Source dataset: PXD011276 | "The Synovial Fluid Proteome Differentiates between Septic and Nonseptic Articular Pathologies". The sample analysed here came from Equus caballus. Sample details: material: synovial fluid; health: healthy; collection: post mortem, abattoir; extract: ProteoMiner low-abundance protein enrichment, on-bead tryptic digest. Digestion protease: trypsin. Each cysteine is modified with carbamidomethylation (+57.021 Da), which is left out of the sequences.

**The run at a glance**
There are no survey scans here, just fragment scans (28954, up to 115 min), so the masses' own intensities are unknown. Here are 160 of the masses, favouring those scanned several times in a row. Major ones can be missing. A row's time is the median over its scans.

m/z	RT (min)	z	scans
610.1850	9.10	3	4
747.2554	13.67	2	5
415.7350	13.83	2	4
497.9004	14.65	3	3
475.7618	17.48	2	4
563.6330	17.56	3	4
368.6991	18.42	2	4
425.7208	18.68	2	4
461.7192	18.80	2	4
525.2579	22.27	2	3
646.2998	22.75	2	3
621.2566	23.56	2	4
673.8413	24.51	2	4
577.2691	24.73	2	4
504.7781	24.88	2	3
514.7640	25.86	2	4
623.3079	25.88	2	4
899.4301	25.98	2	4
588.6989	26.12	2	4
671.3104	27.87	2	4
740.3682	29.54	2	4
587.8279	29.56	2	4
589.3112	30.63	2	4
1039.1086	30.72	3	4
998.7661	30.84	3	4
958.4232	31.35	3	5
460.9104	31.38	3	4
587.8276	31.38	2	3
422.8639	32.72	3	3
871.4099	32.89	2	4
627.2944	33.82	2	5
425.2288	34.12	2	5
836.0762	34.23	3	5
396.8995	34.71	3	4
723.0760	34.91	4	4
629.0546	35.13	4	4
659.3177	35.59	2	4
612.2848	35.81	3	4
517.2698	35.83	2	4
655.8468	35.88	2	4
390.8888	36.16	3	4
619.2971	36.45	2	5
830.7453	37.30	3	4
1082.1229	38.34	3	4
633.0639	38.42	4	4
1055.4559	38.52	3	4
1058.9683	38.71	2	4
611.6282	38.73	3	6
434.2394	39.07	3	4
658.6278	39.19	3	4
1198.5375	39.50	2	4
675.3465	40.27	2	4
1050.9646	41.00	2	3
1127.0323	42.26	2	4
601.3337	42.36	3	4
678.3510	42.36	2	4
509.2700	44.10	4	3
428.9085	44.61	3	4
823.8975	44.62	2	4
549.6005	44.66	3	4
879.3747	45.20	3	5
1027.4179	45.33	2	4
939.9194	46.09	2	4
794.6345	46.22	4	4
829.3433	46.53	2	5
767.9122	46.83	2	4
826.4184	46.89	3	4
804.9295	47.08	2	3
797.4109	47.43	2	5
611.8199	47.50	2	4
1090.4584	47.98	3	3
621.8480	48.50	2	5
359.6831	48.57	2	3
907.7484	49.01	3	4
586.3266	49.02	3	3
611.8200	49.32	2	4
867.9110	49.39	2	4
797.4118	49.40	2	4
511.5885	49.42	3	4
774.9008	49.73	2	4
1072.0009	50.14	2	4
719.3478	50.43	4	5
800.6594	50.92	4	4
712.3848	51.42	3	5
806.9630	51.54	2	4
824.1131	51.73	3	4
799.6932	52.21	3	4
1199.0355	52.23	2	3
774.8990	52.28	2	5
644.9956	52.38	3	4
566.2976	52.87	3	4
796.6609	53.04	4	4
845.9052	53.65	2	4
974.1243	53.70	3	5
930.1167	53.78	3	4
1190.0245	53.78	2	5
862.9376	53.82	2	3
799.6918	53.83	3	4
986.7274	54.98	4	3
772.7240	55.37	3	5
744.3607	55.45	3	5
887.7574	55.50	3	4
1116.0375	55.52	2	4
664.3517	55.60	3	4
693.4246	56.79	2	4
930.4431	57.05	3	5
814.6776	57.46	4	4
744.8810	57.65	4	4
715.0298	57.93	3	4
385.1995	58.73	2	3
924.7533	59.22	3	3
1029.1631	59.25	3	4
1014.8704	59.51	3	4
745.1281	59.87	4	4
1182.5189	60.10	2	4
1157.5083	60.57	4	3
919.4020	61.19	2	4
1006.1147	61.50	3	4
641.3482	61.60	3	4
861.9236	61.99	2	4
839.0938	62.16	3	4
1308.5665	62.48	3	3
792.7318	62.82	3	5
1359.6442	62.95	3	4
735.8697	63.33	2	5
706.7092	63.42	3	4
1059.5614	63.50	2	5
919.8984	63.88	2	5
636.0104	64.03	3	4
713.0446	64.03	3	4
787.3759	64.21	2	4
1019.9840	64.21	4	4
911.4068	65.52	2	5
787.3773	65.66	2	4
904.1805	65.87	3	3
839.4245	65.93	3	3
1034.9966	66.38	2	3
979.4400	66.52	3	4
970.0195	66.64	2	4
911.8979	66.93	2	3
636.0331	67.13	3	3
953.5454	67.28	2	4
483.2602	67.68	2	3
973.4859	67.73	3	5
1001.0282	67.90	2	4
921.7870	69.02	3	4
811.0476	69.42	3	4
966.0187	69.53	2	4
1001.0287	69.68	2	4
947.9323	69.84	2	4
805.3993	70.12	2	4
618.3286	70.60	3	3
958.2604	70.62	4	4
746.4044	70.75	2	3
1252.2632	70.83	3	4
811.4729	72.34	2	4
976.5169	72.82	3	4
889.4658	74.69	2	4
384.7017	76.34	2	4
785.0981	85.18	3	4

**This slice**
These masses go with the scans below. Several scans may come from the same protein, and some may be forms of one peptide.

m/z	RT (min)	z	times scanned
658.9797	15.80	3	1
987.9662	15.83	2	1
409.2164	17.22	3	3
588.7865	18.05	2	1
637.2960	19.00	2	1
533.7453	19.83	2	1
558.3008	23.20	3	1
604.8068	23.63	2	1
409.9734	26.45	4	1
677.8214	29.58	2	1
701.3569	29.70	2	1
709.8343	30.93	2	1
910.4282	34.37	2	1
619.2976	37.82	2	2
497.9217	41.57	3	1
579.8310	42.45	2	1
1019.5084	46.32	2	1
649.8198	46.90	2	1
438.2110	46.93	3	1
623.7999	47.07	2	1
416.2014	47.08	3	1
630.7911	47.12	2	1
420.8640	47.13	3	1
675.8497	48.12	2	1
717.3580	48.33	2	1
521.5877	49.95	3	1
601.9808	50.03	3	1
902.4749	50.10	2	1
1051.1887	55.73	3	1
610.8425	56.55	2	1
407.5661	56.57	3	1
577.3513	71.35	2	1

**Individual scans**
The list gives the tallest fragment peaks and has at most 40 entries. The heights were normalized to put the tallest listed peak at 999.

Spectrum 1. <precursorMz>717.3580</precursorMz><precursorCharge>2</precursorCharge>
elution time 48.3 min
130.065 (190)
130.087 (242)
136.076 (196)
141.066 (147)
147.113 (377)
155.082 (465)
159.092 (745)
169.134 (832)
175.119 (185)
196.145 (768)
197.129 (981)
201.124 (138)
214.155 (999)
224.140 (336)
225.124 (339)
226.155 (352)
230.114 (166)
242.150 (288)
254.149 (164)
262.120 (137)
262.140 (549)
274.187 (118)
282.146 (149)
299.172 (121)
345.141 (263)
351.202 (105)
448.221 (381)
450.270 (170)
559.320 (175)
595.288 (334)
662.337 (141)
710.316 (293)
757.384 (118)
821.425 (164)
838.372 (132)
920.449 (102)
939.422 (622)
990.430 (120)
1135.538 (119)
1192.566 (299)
Leading candidate: QLGPVTQDFWDK
Confidence: 99%
Protein: Apolipoprotein A-I (APOA1, A0A9L0RR06)
Assignments: {"214.16": "a2", "197.13": "internal-PV", "169.13": "internal-PV-CO", "159.09": "imm. W", "939.42": "y7", "262.14": "y2", "155.08": "internal-GP", "448.22": "y3", "147.11": "y1", "225.12": "b2-NH3", "224.14": "b2-H2O", "595.29": "y4", "1192.57": "y10", "710.32": "y5", "242.15": "b2", "345.14": "internal-TQD", "130.09": "y1-NH3", "230.11": "internal-TQ", "254.15": "internal-GPV", "282.15": "b3-NH3", "201.12": "internal-VT", "838.37": "y6", "299.17": "b3", "1135.54": "y9"}

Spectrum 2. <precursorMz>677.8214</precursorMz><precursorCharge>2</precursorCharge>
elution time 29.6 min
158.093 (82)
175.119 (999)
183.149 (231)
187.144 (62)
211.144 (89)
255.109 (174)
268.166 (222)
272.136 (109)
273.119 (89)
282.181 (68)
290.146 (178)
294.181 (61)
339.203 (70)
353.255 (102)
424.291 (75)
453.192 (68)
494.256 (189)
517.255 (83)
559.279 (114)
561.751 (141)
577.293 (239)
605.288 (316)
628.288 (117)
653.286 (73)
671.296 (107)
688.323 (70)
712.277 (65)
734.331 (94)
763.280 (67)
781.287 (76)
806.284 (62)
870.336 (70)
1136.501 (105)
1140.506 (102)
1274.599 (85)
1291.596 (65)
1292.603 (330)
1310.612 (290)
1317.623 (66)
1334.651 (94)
Leading candidate: LTPLAEEMRDR plus an aluminium ion in place of three protons (+23.958 Da), site not determined
Confidence: 40%
Competing matches: anything else, 60%
Protein: Apolipoprotein A-I (APOA1, A0A9L0RR06), if the peptide is right
Assignments: {"175.12": "y1", "577.29": "y4", "290.15": "y2", "561.75": "y9-H2O^2", "559.28": "y4-H2O", "272.14": "y2-H2O", "1140.51": "y9", "273.12": "y2-NH3", "158.09": "y1-NH3", "282.18": "internal-PLA", "712.28": "y5-H2O", "187.14": "a2", "294.18": "b3-H2O"}

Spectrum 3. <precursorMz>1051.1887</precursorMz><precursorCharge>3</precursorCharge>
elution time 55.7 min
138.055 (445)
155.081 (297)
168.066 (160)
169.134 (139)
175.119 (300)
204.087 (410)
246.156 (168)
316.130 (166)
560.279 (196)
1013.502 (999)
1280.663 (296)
Leading candidate: EWLAAGGPEGLDGPPAAGPAGPGLPVQEGGAEAR
Confidence: 60%
Competing matches: anything else, 40%
Protein: Fibulin-2 (FBLN2, F6YCN2), if the peptide is right
Assignments: {"1013.50": "y10", "175.12": "y1", "155.08": "internal-GP", "1280.66": "y13", "560.28": "y6", "246.16": "y2", "316.13": "b2"}

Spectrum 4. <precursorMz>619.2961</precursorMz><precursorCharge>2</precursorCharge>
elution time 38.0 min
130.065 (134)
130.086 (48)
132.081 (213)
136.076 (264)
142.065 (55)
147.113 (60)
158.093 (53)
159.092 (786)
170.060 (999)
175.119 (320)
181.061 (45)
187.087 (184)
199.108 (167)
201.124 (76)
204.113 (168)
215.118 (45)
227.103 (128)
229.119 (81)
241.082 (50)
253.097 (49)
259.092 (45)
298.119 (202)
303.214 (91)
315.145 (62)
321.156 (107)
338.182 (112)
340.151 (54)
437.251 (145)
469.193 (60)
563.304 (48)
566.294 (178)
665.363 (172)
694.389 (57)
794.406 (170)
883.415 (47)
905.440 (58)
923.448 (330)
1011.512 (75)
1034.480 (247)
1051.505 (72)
Leading candidate: WQEEVEVYR
Confidence: 99%
Protein: Apolipoprotein A-I (APOA1, A0A9L0RR06)
Assignments: {"159.09": "imm. W", "923.45": "y7", "175.12": "y1", "136.08": "imm. Y", "1034.48": "y8-NH3", "298.12": "b2-NH3", "566.29": "y4", "665.36": "y5", "794.41": "y6", "437.25": "y3", "338.18": "y2", "321.16": "y2-NH3", "229.12": "internal-EV", "201.12": "internal-EV-CO", "1051.51": "y8", "315.15": "b2", "905.44": "y7-H2O", "158.09": "y1-NH3", "241.08": "internal-EE-H2O", "259.09": "internal-EE"}

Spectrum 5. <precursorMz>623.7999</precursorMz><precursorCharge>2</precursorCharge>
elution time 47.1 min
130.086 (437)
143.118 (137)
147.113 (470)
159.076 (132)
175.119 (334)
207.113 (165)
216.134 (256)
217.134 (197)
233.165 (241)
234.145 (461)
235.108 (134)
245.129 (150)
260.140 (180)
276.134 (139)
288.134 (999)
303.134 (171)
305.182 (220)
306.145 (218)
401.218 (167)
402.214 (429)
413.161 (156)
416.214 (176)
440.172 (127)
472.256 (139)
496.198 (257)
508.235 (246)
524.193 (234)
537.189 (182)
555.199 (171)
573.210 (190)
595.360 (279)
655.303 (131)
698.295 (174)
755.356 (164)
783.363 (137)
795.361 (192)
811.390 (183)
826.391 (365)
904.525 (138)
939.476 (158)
Leading candidate: ASFLAAIDEASK + an aluminium ion in place of three protons (+23.958 Da) (site open)
Confidence: 90%
Protein: Apolipoprotein A-I (APOA1, A0A9L0RR06)
Assignments: {"288.13": "b3-H2O", "147.11": "y1", "234.15": "y2", "130.09": "y1-NH3", "216.13": "y2-H2O", "305.18": "y3", "306.15": "b3", "795.36": "b8-H2O", "573.21": "y5", "416.21": "y4-H2O", "555.20": "y5-H2O", "401.22": "b4-H2O", "207.11": "internal-SF-CO", "472.26": "b5-H2O", "235.11": "internal-SF", "159.08": "b2"}

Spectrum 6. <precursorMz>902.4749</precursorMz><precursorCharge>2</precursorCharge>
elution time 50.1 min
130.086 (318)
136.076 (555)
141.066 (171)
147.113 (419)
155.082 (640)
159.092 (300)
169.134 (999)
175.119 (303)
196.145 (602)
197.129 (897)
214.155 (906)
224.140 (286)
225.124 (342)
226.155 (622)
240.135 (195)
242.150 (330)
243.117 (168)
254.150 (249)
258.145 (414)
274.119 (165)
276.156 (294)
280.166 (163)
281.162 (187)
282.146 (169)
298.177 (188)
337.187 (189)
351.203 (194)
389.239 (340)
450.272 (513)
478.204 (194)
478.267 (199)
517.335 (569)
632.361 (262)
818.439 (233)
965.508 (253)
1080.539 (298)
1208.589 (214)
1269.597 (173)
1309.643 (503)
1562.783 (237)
Relative to scan 1, the neutral mass is about 370.23 Da heavier. Shared peaks include scan 1's b2 and y1. Shifted by that mass: scan 1's y2 to 632.36 (y5 here), y3 to 818.44 (y6 here), y4 to 965.51 (y7 here), y5 to 1080.54 (y8 here), y6 to 1208.59 (y9 here).
Leading candidate: QLGPVTQDFWDKLEK
Confidence: 90%
Protein: Apolipoprotein A-I (APOA1, A0A9L0RR06)
Assignments: {"169.13": "internal-PV-CO", "214.16": "a2", "197.13": "internal-PV", "155.08": "internal-GP", "517.34": "y4", "1309.64": "y10", "147.11": "y1", "258.15": "y2-H2O", "225.12": "b2-NH3", "389.24": "y3", "242.15": "b2", "130.09": "y1-NH3", "159.09": "imm. W", "1080.54": "y8", "276.16": "y2", "224.14": "b2-H2O", "632.36": "y5", "965.51": "y7", "254.15": "internal-GPV", "1562.78": "y13", "818.44": "y6", "1208.59": "y9", "478.27": "b5-NH3", "298.18": "internal-PVT", "281.16": "b3-H2O", "1269.60": "b11-H2O", "282.15": "b3-NH3", "280.17": "internal-PVT-H2O"}

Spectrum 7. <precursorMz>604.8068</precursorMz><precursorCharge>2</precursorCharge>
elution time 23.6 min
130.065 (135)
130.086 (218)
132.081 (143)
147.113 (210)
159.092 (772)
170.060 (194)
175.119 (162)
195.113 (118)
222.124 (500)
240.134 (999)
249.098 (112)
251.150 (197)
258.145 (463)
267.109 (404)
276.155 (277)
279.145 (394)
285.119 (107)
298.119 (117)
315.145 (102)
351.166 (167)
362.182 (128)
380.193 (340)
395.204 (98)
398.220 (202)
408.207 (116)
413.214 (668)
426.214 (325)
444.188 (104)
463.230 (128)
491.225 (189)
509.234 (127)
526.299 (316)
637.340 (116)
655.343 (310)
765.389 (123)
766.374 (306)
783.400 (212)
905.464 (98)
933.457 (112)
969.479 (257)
Leading candidate: (pyro)-QKWQELHEK
Confidence: 99%
Protein: Apolipoprotein A-I (APOA1, A0A9L0RR06)
Assignments: {"240.13": "b2", "159.09": "imm. W", "413.21": "y3", "222.12": "b2-H2O", "258.15": "y2-H2O", "267.11": "internal-HE", "380.19": "internal-ELH", "426.21": "b3", "526.30": "y4", "655.34": "y5", "766.37": "y6-NH3", "276.16": "y2", "969.48": "y7", "130.09": "y1-NH3", "783.40": "y6", "147.11": "y1", "398.22": "a3", "251.15": "internal-LH", "362.18": "internal-ELH-H2O", "509.23": "internal-ELHE", "765.39": "y6-H2O", "408.21": "b3-H2O", "249.10": "internal-HE-H2O", "933.46": "b7", "444.19": "internal-WQE", "315.15": "internal-WQ", "395.20": "y3-H2O", "905.46": "a7"}

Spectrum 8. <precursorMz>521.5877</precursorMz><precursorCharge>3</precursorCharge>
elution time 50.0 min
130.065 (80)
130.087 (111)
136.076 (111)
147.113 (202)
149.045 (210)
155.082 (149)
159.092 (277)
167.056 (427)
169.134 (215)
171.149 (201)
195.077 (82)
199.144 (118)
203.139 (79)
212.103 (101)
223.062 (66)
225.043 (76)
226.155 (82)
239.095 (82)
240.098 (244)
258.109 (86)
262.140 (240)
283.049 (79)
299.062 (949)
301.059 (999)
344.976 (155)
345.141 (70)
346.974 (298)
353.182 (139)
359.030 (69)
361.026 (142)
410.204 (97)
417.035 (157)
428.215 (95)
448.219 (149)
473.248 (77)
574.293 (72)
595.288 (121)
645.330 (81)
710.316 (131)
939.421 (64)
Compared with scan 1, the neutral mass is about 129.04 Da heavier. Recurring here: that scan's y1, y2, y3, y4, y5 and y7. Shifted by that mass: scan 1's b3 to 428.22 (b4 here).
Leading candidate: EQLGPVTQDFWDK
Confidence: 99%
Protein: Apolipoprotein A-I (APOA1, A0A9L0RR06)
Assignments: {"159.09": "imm. W", "240.10": "b2-H2O", "262.14": "y2", "147.11": "y1", "448.22": "y3", "353.18": "b3-H2O", "710.32": "y5", "595.29": "y4", "130.09": "y1-NH3", "410.20": "b4-H2O", "428.22": "b4", "258.11": "b2", "345.14": "internal-TQD", "939.42": "y7"}

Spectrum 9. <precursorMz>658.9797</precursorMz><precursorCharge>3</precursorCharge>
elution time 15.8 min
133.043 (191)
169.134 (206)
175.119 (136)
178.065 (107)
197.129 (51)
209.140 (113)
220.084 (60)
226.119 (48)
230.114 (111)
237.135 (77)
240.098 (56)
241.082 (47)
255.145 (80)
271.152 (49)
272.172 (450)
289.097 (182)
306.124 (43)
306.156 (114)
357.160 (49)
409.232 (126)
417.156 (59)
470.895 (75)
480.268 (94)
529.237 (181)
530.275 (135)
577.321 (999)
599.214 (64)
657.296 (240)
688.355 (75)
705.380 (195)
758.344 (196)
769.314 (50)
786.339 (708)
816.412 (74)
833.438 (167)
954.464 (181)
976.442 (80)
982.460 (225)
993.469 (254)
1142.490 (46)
Leading candidate: NREEQEPVCQQPAHPR
Confidence: 99%
Protein: Drebrin-like protein (DBNL, A0A5F5PJ10)
Assignments: {"577.32": "y5", "786.34": "b6", "272.17": "y2", "993.47": "y8", "657.30": "b5", "982.46": "b8", "169.13": "internal-PV-CO", "758.34": "a6", "705.38": "y6", "133.04": "imm. C(cam)", "289.10": "internal-CQ", "954.46": "a8", "529.24": "b4", "833.44": "y7", "175.12": "y1", "409.23": "y3", "306.16": "internal-PAH", "480.27": "y4", "255.15": "y2-NH3", "976.44": "y8-NH3", "688.36": "y6-NH3", "816.41": "y7-NH3", "417.16": "internal-CQQ", "197.13": "internal-PV", "769.31": "b6-NH3", "357.16": "internal-PVC", "271.15": "b2", "226.12": "internal-QP", "1142.49": "b9"}

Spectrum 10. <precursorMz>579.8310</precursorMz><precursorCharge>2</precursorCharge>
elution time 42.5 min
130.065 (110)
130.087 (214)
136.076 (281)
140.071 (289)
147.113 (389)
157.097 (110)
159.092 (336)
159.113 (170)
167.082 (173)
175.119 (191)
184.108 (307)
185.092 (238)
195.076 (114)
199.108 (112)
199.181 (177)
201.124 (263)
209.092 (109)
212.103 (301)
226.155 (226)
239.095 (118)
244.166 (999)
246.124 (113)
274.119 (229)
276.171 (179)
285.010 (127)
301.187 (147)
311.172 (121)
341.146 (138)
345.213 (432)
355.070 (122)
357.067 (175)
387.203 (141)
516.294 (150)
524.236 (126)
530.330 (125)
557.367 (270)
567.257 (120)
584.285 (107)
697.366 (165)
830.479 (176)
Leading candidate: QTVSWLVTPK
Confidence: 99%
Protein: Alpha-2-macroglobulin (A2M, F6QAD8)
Assignments: {"244.17": "y2", "345.21": "y3", "147.11": "y1", "159.09": "imm. W", "212.10": "b2-H2O", "557.37": "y5", "201.12": "internal-TV", "274.12": "internal-SW", "226.16": "y2-H2O", "130.09": "y1-NH3", "830.48": "y7", "697.37": "b6-H2O", "301.19": "a3", "387.20": "internal-SWL", "311.17": "b3-H2O", "246.12": "internal-SW-CO", "199.11": "internal-TP", "584.29": "b5-H2O"}

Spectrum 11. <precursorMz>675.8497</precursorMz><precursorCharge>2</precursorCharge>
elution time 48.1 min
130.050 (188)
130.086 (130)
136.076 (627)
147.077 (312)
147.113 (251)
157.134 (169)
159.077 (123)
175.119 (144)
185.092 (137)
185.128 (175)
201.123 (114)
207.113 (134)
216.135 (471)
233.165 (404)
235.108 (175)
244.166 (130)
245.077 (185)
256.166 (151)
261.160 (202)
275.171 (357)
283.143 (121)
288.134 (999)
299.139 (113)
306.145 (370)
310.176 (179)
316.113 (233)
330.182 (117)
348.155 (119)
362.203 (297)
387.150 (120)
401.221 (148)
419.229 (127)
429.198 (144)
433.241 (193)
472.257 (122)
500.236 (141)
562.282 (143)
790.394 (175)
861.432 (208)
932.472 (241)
Leading candidate: ASFLAAIDEASKQ
Confidence: 99%
Protein: Apolipoprotein A-I (APOA1, A0A9L0RR06)
Assignments: {"288.13": "b3-H2O", "216.14": "internal-SK", "233.17": "internal-FL-CO", "306.15": "b3", "275.17": "y2", "147.08": "y1", "362.20": "y3", "932.47": "y9", "316.11": "internal-DEA", "861.43": "y8", "261.16": "internal-FL", "433.24": "y4", "130.05": "y1-NH3", "245.08": "internal-DE", "790.39": "y7", "235.11": "internal-SF", "185.13": "internal-LA", "157.13": "internal-LA-CO", "256.17": "internal-LAA", "401.22": "b4-H2O", "429.20": "internal-AIDE", "562.28": "y5", "207.11": "internal-SF-CO", "419.23": "b4", "159.08": "b2", "472.26": "b5-H2O"}

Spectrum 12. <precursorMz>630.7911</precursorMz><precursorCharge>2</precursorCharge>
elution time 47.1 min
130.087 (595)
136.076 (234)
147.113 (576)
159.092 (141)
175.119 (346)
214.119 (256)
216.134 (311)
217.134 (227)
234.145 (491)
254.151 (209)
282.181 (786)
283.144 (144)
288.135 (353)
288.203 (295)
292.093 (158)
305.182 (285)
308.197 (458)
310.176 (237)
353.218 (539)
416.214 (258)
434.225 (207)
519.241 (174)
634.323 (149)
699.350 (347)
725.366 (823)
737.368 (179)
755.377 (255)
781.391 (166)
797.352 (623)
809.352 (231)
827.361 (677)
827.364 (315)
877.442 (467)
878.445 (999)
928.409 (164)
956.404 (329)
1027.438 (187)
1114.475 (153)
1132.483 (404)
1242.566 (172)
Leading candidate: unidentified

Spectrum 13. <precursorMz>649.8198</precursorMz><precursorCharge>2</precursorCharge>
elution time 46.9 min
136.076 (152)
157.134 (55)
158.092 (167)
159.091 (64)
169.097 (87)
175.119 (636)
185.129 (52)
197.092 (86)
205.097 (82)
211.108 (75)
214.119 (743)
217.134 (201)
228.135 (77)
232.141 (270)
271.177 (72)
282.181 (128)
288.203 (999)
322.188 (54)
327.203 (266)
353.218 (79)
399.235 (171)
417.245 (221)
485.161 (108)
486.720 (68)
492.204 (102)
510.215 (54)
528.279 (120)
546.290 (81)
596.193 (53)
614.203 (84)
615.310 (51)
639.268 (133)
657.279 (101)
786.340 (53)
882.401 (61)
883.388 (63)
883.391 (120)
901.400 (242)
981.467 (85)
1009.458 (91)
Leading candidate: VNLAPFSEELR plus an aluminium ion in place of three protons (+23.958 Da), site not determined
Confidence: 90%
Protein: Apolipoprotein A-I (APOA1, A0A9L0RR06)
Assignments: {"288.20": "y2", "214.12": "b2", "175.12": "y1", "327.20": "b3", "901.40": "y7", "417.25": "y3", "399.24": "y3-H2O", "158.09": "y1-NH3", "639.27": "y5-H2O", "282.18": "internal-LAP", "485.16": "internal-PFSE(al)", "657.28": "y5", "169.10": "internal-AP", "197.09": "b2-NH3", "614.20": "internal-PFSE(al)E", "228.14": "internal-NL", "271.18": "y2-NH3", "486.72": "y8^2", "883.39": "y7-H2O", "882.40": "b8", "157.13": "internal-LA-CO", "786.34": "y6-H2O", "185.13": "internal-LA"}

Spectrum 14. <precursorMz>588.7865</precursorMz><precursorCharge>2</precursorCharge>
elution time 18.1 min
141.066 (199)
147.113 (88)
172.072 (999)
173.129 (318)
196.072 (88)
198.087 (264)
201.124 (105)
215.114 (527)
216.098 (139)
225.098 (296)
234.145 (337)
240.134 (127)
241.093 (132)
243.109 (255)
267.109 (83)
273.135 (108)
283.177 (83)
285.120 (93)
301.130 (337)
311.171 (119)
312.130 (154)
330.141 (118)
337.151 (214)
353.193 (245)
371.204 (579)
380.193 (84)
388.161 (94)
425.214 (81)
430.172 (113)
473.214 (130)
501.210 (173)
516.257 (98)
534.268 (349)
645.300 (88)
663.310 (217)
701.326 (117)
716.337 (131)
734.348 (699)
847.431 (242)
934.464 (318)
Leading candidate: GGGASLAEYHSK
Confidence: 99%
Protein: Apolipoprotein A-I (APOA1, A0A9L0RR06)
Assignments: {"172.07": "b3", "734.35": "y6", "371.20": "y3", "215.11": "a4", "534.27": "y4", "234.15": "y2", "301.13": "internal-YH", "173.13": "internal-SL-CO", "934.46": "y8", "225.10": "b4-H2O", "198.09": "internal-GAS-H2O", "243.11": "b4", "353.19": "y3-H2O", "847.43": "y7", "663.31": "y5", "501.21": "internal-AEYH", "312.13": "b5-H2O", "216.10": "internal-GAS", "716.34": "y6-H2O", "330.14": "b5", "430.17": "internal-EYH", "273.14": "internal-YH-CO", "201.12": "internal-SL", "516.26": "y4-H2O", "388.16": "internal-YHS", "147.11": "y1", "645.30": "y5-H2O", "425.21": "b6-H2O"}

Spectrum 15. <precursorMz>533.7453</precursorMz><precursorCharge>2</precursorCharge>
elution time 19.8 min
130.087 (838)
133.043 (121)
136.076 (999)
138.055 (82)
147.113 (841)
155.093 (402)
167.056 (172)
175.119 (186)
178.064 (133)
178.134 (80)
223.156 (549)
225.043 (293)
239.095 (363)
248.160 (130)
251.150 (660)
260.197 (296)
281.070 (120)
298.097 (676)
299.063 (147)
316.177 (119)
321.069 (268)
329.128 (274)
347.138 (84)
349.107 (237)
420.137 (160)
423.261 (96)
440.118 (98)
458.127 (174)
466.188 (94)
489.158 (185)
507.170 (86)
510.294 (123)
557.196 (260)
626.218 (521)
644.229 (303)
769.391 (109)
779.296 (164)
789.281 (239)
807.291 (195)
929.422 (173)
Leading candidate: HCCVSYLK
Confidence: 99%
Protein: Fibulin-2 (FBLN2, F6YCN2)
Assignments: {"136.08": "imm. Y", "147.11": "y1", "130.09": "y1-NH3", "298.10": "b2", "626.22": "b5-H2O", "644.23": "b5", "260.20": "y2", "329.13": "internal-CVS-H2O", "321.07": "internal-CC", "557.20": "b4", "789.28": "b6-H2O", "807.29": "b6", "458.13": "b3", "929.42": "y7", "779.30": "a6", "420.14": "internal-CCV", "510.29": "y4", "133.04": "imm. C(cam)", "769.39": "y6", "440.12": "b3-H2O", "423.26": "y3", "507.17": "internal-CCVS", "347.14": "internal-CVS"}

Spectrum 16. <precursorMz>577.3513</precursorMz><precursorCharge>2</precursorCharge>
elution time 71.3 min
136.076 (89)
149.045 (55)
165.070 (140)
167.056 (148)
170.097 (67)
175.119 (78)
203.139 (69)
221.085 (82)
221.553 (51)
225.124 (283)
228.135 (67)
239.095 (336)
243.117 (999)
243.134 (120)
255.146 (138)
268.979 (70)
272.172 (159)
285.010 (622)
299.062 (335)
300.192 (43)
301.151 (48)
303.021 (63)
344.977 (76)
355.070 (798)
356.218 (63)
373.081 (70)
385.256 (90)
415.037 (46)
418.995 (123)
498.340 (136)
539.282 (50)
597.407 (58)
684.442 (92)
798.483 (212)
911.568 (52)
Leading candidate: (ac)-SLLNSVLLPR
Confidence: 99%
Protein: 1-phosphatidylinositol 4,5-bisphosphate phosphodiesterase (PLCB2, A0A5F5PVV9)
Assignments: {"225.12": "b2-H2O", "798.48": "y7", "272.17": "y2", "255.15": "y2-NH3", "498.34": "y4", "243.13": "b2", "684.44": "y6", "385.26": "y3", "175.12": "y1", "356.22": "b3", "597.41": "y5", "911.57": "y8", "539.28": "b5-H2O", "301.15": "internal-NSV", "300.19": "internal-SVL"}

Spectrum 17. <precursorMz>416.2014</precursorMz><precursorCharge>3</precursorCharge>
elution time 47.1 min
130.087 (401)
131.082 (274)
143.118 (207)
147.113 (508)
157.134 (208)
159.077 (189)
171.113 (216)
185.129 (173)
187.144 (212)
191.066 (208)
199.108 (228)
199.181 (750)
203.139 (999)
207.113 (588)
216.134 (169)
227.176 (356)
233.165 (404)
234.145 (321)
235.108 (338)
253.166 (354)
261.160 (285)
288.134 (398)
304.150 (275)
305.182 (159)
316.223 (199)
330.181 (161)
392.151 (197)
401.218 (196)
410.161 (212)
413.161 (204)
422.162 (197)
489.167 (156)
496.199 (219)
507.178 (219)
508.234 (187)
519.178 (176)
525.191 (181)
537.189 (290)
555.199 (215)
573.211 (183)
Leading candidate: ASFLAAIDEASK and an aluminium ion in place of three protons (+23.958 Da), position not fixed by the fragments
Confidence: 40%
Competing matches: anything else, 60%
Protein: Apolipoprotein A-I (APOA1, A0A9L0RR06), if the peptide is right
Assignments: {"147.11": "y1", "130.09": "y1-NH3", "288.13": "b3-H2O", "234.15": "y2", "131.08": "a2", "555.20": "y5-H2O", "401.22": "b4-H2O", "159.08": "b2", "573.21": "y5", "216.13": "y2-H2O", "305.18": "y3"}

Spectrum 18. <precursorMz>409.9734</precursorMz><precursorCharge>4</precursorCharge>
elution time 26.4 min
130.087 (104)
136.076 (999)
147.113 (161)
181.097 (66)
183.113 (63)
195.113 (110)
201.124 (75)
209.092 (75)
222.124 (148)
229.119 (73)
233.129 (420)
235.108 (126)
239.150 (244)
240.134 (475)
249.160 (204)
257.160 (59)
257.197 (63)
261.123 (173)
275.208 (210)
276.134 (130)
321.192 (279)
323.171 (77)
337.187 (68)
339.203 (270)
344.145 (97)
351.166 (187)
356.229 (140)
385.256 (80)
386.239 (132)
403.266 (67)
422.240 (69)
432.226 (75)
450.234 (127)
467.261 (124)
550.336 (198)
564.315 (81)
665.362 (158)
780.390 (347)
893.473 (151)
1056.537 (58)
Leading candidate: QKVQPYLDDFQKK
Confidence: 99%
Protein: Apolipoprotein A-I (APOA1, A0A9L0RR06)
Assignments: {"136.08": "imm. Y", "240.13": "b2-NH3", "233.13": "internal-PY-CO", "780.39": "y6", "339.20": "b3-NH3", "239.15": "b2-H2O", "275.21": "y2", "550.34": "y4", "261.12": "internal-PY", "147.11": "y1", "665.36": "y5", "893.47": "y7", "356.23": "b3", "386.24": "y3-NH3", "276.13": "internal-FQ", "467.26": "b4-NH3", "130.09": "y1-NH3", "344.15": "internal-LDD", "564.32": "b5-NH3", "385.26": "y3-H2O", "201.12": "internal-LD-CO", "229.12": "internal-LD", "403.27": "y3", "257.20": "y2-H2O", "257.16": "b2", "1056.54": "y8"}

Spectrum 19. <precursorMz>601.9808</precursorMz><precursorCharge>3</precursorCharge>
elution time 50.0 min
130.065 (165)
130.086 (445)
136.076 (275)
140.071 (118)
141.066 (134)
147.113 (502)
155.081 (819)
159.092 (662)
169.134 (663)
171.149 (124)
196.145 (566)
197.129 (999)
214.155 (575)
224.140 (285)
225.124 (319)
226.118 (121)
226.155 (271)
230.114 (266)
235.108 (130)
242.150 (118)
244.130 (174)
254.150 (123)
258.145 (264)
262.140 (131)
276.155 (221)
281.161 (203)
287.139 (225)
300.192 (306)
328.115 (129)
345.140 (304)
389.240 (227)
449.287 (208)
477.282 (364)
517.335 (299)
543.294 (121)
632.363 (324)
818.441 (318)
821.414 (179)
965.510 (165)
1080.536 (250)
The same neutral mass as scan 6, at another charge and at about the same time. The peaks in common include scan 6's y1, y2, y3, y4, y5, y6, y7 and y8.
Leading candidate: QLGPVTQDFWDKLEK
Confidence: 99%
Protein: Apolipoprotein A-I (APOA1, A0A9L0RR06)
Assignments: {"197.13": "internal-PV", "155.08": "internal-GP", "169.13": "internal-PV-CO", "159.09": "imm. W", "214.16": "a2", "147.11": "y1", "130.09": "y1-NH3", "477.28": "b5-H2O", "632.36": "y5", "225.12": "b2-NH3", "818.44": "y6", "345.14": "internal-TQD", "517.34": "y4", "224.14": "b2-H2O", "230.11": "internal-TQ", "258.15": "y2-H2O", "1080.54": "y8", "389.24": "y3", "276.16": "y2", "281.16": "b3-H2O", "821.41": "b8-H2O", "244.13": "internal-DK", "965.51": "y7", "254.15": "internal-GPV", "543.29": "internal-WDKL", "242.15": "b2"}

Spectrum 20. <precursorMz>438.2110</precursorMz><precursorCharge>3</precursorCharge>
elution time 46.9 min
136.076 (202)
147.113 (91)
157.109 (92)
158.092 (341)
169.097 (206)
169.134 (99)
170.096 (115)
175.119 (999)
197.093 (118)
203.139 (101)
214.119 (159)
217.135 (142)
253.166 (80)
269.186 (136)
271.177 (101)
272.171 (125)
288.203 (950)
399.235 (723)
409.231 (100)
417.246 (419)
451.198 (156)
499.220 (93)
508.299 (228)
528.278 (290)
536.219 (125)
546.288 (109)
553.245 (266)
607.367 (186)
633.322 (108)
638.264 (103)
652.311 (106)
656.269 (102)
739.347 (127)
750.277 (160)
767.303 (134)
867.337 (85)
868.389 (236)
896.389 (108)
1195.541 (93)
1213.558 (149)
Leading candidate: no confident match

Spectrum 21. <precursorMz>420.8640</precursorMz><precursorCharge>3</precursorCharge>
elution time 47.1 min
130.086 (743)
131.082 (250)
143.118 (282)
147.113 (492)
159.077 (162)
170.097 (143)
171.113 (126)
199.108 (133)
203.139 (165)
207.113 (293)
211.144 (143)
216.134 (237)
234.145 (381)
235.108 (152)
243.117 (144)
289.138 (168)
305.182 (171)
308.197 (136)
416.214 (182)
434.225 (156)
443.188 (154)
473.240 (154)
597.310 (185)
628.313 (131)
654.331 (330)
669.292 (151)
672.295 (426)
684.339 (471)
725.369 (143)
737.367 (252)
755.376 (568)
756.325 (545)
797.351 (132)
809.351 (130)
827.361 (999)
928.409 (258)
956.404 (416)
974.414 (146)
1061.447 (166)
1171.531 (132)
Leading candidate: ASFLAAIDEASK with a calcium ion in place of two protons (+37.947 Da); the site is not settled
Confidence: 40%
Competing matches: anything else, 60%
Protein: Apolipoprotein A-I (APOA1, A0A9L0RR06), if the peptide is right
Assignments: {"827.36": "b8", "130.09": "y1-NH3", "147.11": "y1", "956.40": "b9", "234.15": "y2", "207.11": "internal-SF-CO", "928.41": "a9", "131.08": "a2", "216.13": "y2-H2O", "416.21": "y4-H2O", "305.18": "y3", "159.08": "b2", "434.23": "y4", "235.11": "internal-SF", "1171.53": "y11-H2O", "809.35": "b8-H2O"}

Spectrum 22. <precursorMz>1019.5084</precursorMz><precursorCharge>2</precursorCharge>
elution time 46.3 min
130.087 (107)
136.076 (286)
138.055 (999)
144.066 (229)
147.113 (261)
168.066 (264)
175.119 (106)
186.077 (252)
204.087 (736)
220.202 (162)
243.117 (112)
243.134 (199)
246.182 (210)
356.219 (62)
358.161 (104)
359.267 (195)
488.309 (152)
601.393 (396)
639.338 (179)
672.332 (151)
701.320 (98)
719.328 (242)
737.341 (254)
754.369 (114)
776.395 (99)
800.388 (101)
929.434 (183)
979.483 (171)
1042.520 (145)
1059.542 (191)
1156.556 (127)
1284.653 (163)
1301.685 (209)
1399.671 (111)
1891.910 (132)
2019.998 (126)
Leading candidate: DTEGLRQELNKDLELVK plus a calcium ion in place of two protons (+37.947 Da), site not determined
Confidence: 90%
Protein: Apolipoprotein A-I (APOA1, A0A9L0RR06)
Assignments: {"147.11": "y1", "737.34": "y6-NH3", "246.18": "y2", "359.27": "y3", "929.43": "b8", "639.34": "y5", "979.48": "y8-NH3", "1284.65": "b11", "672.33": "b6", "1042.52": "b9", "1891.91": "b16", "1156.56": "b10", "754.37": "y6", "1399.67": "b12", "130.09": "y1-NH3", "800.39": "b7"}

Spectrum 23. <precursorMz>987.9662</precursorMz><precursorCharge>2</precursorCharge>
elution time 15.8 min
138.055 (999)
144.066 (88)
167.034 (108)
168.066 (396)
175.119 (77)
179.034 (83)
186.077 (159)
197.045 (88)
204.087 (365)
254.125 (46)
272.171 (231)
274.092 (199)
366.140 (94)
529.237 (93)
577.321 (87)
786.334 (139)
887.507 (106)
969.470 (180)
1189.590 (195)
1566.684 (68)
The same neutral mass as scan 9, at another charge and at about the same time. Shared peaks include scan 9's b4, b6, y1, y2 and y5.
Leading candidate: NREEQEPVCQQPAHPR
Confidence: 90%
Protein: Drebrin-like protein (DBNL, A0A5F5PJ10)
Assignments: {"272.17": "y2", "1189.59": "y10", "786.33": "b6", "529.24": "b4", "577.32": "y5", "175.12": "y1", "1566.68": "b13", "254.13": "b2-NH3"}

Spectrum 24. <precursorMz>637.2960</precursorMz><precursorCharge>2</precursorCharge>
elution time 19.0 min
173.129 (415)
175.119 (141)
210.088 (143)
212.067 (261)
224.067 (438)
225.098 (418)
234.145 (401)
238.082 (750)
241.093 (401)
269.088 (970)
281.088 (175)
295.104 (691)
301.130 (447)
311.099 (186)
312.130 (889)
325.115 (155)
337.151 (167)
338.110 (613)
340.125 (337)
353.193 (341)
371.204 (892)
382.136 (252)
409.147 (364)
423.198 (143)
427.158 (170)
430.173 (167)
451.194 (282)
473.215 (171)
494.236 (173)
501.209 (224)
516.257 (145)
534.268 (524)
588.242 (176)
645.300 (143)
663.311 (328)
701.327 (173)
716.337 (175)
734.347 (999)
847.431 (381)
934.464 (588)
Compared with scan 14, this peptide measures about 97.02 Da heavier. Shared peaks include scan 14's y2, y3, y4, y5, y6, y7 and y8. Shifted by that mass: that scan's b3 to 269.09 (b4 here), b4 to 340.13 (b5 here), b5 to 427.16 (b6 here).
Leading candidate: D(-h2o)GGGASLAEYHSK
Confidence: 85%
Competing matches: anything else, 15%
Protein: Apolipoprotein A-I (APOA1, A0A9L0RR06)
Assignments: {"734.35": "y6", "269.09": "b4", "371.20": "y3", "312.13": "a5", "934.46": "y8", "534.27": "y4", "301.13": "internal-YH", "225.10": "internal-HS", "234.15": "y2", "241.09": "a4", "847.43": "y7", "409.15": "b6-H2O", "353.19": "y3-H2O", "340.13": "b5", "663.31": "y5", "212.07": "b3", "501.21": "internal-AEYH", "716.34": "y6-H2O", "427.16": "b6", "430.17": "internal-EYH", "516.26": "y4-H2O", "645.30": "y5-H2O"}

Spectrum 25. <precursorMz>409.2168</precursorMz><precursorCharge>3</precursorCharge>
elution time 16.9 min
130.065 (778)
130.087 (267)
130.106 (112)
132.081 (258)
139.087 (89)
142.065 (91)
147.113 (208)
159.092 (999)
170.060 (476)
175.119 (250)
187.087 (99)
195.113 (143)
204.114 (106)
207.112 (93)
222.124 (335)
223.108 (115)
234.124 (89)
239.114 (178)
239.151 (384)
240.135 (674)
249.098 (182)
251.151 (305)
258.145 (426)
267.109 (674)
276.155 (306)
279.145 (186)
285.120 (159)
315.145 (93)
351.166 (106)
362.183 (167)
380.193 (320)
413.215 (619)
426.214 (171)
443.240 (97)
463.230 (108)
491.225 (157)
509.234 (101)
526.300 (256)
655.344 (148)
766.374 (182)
Relative to scan 7, the neutral mass is about 17.03 Da heavier. The peaks in common include scan 7's y1, y2, y3, y4 and y5. Moved by the same mass: that scan's b3 to 443.24.
Leading candidate: QKWQELHEK
Confidence: 99%
Protein: Apolipoprotein A-I (APOA1, A0A9L0RR06)
Assignments: {"159.09": "imm. W", "240.14": "b2-NH3", "267.11": "internal-HE", "413.22": "y3", "258.15": "y2-H2O", "239.15": "b2-H2O", "222.12": "b3^2", "380.19": "internal-ELH", "276.16": "y2", "251.15": "internal-LH", "130.09": "y1-NH3", "526.30": "y4", "147.11": "y1", "249.10": "internal-HE-H2O", "766.37": "y6-NH3", "239.11": "internal-HE-CO", "426.21": "b3-NH3", "362.18": "internal-ELH-H2O", "655.34": "y5", "509.23": "internal-ELHE", "443.24": "b3", "315.15": "internal-WQ", "207.11": "y3^2"}

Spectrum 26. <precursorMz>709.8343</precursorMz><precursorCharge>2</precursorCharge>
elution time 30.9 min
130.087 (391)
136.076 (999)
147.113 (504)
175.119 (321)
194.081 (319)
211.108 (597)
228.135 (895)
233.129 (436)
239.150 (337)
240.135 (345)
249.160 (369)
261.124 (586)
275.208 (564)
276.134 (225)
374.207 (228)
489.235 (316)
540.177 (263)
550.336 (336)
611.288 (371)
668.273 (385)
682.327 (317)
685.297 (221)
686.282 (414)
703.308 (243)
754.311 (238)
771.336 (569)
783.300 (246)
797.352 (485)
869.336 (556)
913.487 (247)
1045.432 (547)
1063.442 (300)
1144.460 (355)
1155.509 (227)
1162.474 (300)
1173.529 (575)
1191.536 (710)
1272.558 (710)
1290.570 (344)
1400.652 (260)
Against scan 18, the neutral mass is about 218.21 Da lighter. Recurring here: scan 18's y1, y2 and y4.
Leading candidate: VQPYLDDFQKK, carrying a calcium ion in place of two protons (+37.947 Da) at an undetermined site
Confidence: 90%
Protein: Apolipoprotein A-I (APOA1, A0A9L0RR06)
Assignments: {"136.08": "imm. Y", "228.14": "b2", "1191.54": "y9", "1272.56": "b10", "211.11": "b2-NH3", "261.12": "internal-PY", "1173.53": "y9-H2O", "275.21": "y2", "869.34": "b7", "147.11": "y1", "233.13": "internal-PY-CO", "130.09": "y1-NH3", "1144.46": "b9", "550.34": "y4", "754.31": "b6", "374.21": "internal-PYL", "276.13": "internal-FQ"}

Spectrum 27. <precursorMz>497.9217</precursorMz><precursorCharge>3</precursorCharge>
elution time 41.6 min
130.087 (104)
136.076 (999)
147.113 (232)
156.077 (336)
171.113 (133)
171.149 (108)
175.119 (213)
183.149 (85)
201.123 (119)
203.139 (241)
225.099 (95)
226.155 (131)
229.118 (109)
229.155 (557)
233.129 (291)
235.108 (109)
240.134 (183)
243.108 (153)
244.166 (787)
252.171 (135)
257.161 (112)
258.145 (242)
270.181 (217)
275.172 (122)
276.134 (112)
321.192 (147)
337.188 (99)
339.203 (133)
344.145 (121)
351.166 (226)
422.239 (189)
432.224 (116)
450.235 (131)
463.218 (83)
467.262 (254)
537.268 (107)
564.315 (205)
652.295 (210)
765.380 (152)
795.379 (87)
Leading candidate: (pyro)-QKVQPYLDDFQK
Confidence: 99%
Protein: Apolipoprotein A-I (APOA1, A0A9L0RR06)
Assignments: {"136.08": "imm. Y", "467.26": "b4", "258.15": "y2-NH3", "147.11": "y1", "652.30": "y5", "564.32": "b5", "422.24": "y3", "240.13": "b2", "765.38": "y6", "321.19": "b3-H2O", "339.20": "b3", "450.24": "b4-NH3", "275.17": "y2", "344.15": "internal-LDD", "201.12": "internal-LD-CO", "276.13": "internal-FQ", "257.16": "y2-H2O", "229.12": "internal-LD", "537.27": "y4", "130.09": "y1-NH3"}

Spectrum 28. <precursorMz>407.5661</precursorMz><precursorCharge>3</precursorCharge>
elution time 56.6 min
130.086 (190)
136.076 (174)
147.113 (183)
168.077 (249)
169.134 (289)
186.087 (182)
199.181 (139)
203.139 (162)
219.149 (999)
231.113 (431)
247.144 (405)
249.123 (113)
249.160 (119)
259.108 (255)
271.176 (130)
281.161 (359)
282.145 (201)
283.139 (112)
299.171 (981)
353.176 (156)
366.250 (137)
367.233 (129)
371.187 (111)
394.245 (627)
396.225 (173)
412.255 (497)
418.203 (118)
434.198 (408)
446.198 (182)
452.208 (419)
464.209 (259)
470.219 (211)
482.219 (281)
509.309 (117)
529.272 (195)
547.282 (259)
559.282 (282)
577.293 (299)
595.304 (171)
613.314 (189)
Leading candidate: QGLLPVLESLK and an aluminium ion in place of three protons (+23.958 Da), position not fixed by the fragments
Confidence: 90%
Protein: Apolipoprotein A-I (APOA1, A0A9L0RR06)
Assignments: {"299.17": "b3", "394.25": "b4-H2O", "412.26": "b4", "281.16": "b3-H2O", "482.22": "y4-H2O", "168.08": "b2-H2O", "282.15": "b3-NH3", "130.09": "y1-NH3", "613.31": "y5", "147.11": "y1", "186.09": "b2", "595.30": "y5-H2O", "271.18": "a3", "509.31": "b5"}

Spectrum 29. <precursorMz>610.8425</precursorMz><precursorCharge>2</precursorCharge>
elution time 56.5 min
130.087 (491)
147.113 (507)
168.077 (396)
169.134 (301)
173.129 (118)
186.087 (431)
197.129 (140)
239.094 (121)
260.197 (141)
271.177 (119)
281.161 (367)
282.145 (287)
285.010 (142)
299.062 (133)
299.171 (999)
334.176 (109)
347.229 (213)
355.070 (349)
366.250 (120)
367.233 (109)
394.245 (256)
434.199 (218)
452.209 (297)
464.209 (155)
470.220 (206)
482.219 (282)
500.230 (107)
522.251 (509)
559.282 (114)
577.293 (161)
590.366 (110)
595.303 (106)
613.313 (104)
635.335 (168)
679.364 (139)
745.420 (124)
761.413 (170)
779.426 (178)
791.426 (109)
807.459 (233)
The same neutral mass as scan 28, at another charge and at about the same time. Shared peaks include scan 28's b2, b3, y1 and y5.
Leading candidate: QGLLPVLESLK + an aluminium ion in place of three protons (+23.958 Da) (site open)
Confidence: 90%
Protein: Apolipoprotein A-I (APOA1, A0A9L0RR06)
Assignments: {"299.17": "b3", "147.11": "y1", "130.09": "y1-NH3", "186.09": "b2", "168.08": "b2-H2O", "281.16": "b3-H2O", "169.13": "internal-PV-CO", "282.15": "b3-NH3", "482.22": "y4-H2O", "394.25": "b4-H2O", "347.23": "y3", "260.20": "y2", "197.13": "internal-PV", "271.18": "a3", "590.37": "b6-H2O", "791.43": "y7-H2O", "500.23": "y4", "595.30": "y5-H2O", "613.31": "y5"}

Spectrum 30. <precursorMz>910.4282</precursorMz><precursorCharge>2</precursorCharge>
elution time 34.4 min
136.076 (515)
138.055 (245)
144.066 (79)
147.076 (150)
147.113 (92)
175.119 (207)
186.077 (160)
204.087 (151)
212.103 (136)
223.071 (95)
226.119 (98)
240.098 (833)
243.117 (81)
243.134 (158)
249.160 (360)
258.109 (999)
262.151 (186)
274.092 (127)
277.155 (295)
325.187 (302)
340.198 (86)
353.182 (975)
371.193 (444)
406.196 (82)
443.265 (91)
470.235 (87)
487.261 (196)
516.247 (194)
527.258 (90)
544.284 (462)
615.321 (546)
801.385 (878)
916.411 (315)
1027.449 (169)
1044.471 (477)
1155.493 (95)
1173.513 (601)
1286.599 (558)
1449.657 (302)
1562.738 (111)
Leading candidate: EQLYLEQDGEAGPQSR
Confidence: 99%
Protein: Drebrin-like protein (DBNL, A0A5F5PJ10)
Assignments: {"258.11": "b2", "353.18": "b3-H2O", "801.39": "y8", "240.10": "b2-H2O", "1173.51": "y11", "1286.60": "y12", "615.32": "y6", "136.08": "imm. Y", "1044.47": "y10", "544.28": "y5", "371.19": "b3", "249.16": "internal-LY-CO", "916.41": "y9", "1449.66": "y13", "277.16": "internal-LY", "175.12": "y1", "487.26": "y4", "516.25": "b4-H2O", "262.15": "y2", "1027.45": "y10-NH3", "243.13": "internal-LE", "1562.74": "y14", "226.12": "internal-PQ", "1155.49": "y11-H2O", "527.26": "y5-NH3", "470.24": "y4-NH3", "406.20": "internal-YLE"}

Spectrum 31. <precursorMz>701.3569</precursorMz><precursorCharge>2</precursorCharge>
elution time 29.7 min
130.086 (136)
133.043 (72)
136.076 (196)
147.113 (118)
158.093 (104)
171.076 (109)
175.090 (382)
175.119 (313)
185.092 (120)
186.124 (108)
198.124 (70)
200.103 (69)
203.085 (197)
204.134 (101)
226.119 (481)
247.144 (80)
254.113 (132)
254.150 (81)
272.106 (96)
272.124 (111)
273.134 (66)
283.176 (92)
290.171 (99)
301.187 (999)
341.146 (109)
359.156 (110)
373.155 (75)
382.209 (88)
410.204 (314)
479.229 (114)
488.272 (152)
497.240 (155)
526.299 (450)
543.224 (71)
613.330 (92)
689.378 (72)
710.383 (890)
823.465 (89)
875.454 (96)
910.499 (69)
Leading candidate: AMSTTSIPSPQPGK
Confidence: 99%
Protein: Drebrin-like protein (DBNL, A0A5F5PJ10)
Assignments: {"301.19": "y3", "710.38": "y7", "226.12": "internal-PQ", "526.30": "y5", "175.09": "a2", "410.20": "internal-PSPQ", "203.09": "b2", "130.09": "y1-NH3", "185.09": "internal-PS", "147.11": "y1", "186.12": "y2-H2O", "204.13": "y2", "272.11": "b3-H2O", "613.33": "y6", "283.18": "y3-H2O", "823.47": "y8", "373.16": "b4-H2O", "198.12": "internal-PQ-CO", "910.50": "y9"}

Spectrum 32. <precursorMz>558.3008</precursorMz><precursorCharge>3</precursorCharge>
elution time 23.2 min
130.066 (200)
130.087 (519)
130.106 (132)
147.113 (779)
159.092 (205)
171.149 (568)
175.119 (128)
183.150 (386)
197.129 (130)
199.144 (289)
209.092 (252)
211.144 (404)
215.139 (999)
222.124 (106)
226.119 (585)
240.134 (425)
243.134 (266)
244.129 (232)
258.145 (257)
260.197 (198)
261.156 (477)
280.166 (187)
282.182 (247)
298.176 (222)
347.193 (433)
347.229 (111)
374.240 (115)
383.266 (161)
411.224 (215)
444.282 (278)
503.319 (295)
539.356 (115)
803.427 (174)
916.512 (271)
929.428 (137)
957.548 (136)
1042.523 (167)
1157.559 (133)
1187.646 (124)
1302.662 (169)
Leading candidate: LEKDTEGLRQELNK
Confidence: 99%
Protein: Apolipoprotein A-I (APOA1, A0A9L0RR06)
Assignments: {"215.14": "a2", "147.11": "y1", "130.09": "y1-NH3", "261.16": "y2", "243.13": "b2", "244.13": "y2-NH3", "1302.66": "y11", "957.55": "y8", "1187.65": "y10", "374.24": "y3"}

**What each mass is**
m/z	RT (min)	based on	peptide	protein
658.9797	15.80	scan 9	NREEQEPVCQQPAHPR	DBNL
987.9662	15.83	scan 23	NREEQEPVCQQPAHPR	DBNL
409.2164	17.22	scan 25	QKWQELHEK	APOA1
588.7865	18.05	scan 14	GGGASLAEYHSK	APOA1
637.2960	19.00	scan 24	D(-h2o)GGGASLAEYHSK	APOA1
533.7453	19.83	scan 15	HCCVSYLK	FBLN2
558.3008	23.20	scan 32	LEKDTEGLRQELNK	APOA1
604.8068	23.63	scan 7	(pyro)-QKWQELHEK	APOA1
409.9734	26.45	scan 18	QKVQPYLDDFQKK	APOA1
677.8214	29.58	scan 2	LTPLAEEMRDR plus an aluminium ion in place of three protons (+23.958 Da), site not determined (only a guess)	APOA1, if the peptide is right
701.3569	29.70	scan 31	AMSTTSIPSPQPGK	DBNL
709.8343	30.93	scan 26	VQPYLDDFQKK + a calcium ion in place of two protons (+37.947 Da) (site open)	APOA1
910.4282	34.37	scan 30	EQLYLEQDGEAGPQSR	DBNL
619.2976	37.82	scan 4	WQEEVEVYR	APOA1
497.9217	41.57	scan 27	(pyro)-QKVQPYLDDFQK	APOA1
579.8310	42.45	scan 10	QTVSWLVTPK	A2M
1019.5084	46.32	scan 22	DTEGLRQELNKDLELVK with a calcium ion in place of two protons (+37.947 Da); the site is not settled	APOA1
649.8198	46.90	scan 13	VNLAPFSEELR with an aluminium ion in place of three protons (+23.958 Da) (unlocalised)	APOA1
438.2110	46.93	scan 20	unknown	-
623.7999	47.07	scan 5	ASFLAAIDEASK with an aluminium ion in place of three protons (+23.958 Da); the site is not settled	APOA1
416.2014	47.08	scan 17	ASFLAAIDEASK, carrying an aluminium ion in place of three protons (+23.958 Da) at an undetermined site (only a guess)	APOA1, if the peptide is right
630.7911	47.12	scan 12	unknown	-
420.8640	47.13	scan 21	ASFLAAIDEASK + a calcium ion in place of two protons (+37.947 Da) (site open) (only a guess)	APOA1, if the peptide is right
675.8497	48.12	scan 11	ASFLAAIDEASKQ	APOA1
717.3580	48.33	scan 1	QLGPVTQDFWDK	APOA1
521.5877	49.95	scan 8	EQLGPVTQDFWDK	APOA1
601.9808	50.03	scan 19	QLGPVTQDFWDKLEK	APOA1
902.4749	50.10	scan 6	QLGPVTQDFWDKLEK	APOA1
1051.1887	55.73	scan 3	EWLAAGGPEGLDGPPAAGPAGPGLPVQEGGAEAR (uncertain)	FBLN2, if the peptide is right
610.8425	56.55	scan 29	QGLLPVLESLK and an aluminium ion in place of three protons (+23.958 Da), position not fixed by the fragments	APOA1
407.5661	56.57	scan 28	QGLLPVLESLK and an aluminium ion in place of three protons (+23.958 Da), position not fixed by the fragments	APOA1
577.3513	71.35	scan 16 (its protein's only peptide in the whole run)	(ac)-SLLNSVLLPR	PLCB2 (rests on one peptide)

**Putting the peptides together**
- Scans 1, 4, 5, 6, 7, 8, 11, 13, 14, 18, 19, 22, 24, 25, 26, 27, 28, 29 and 32: 16 peptides of Apolipoprotein A-I (APOA1, A0A9L0RR06). These scans cover residues 85-148, 169-179, 191-203 and 224-247 of its 251 residues. Scans 2, 17 and 21 may belong here too.
- Scans 9, 23, 30 and 31: 3 peptides of Drebrin-like protein (DBNL, A0A5F5PJ10). These scans cover residues 357-372, 383-398 and 407-420 of its 565 residues.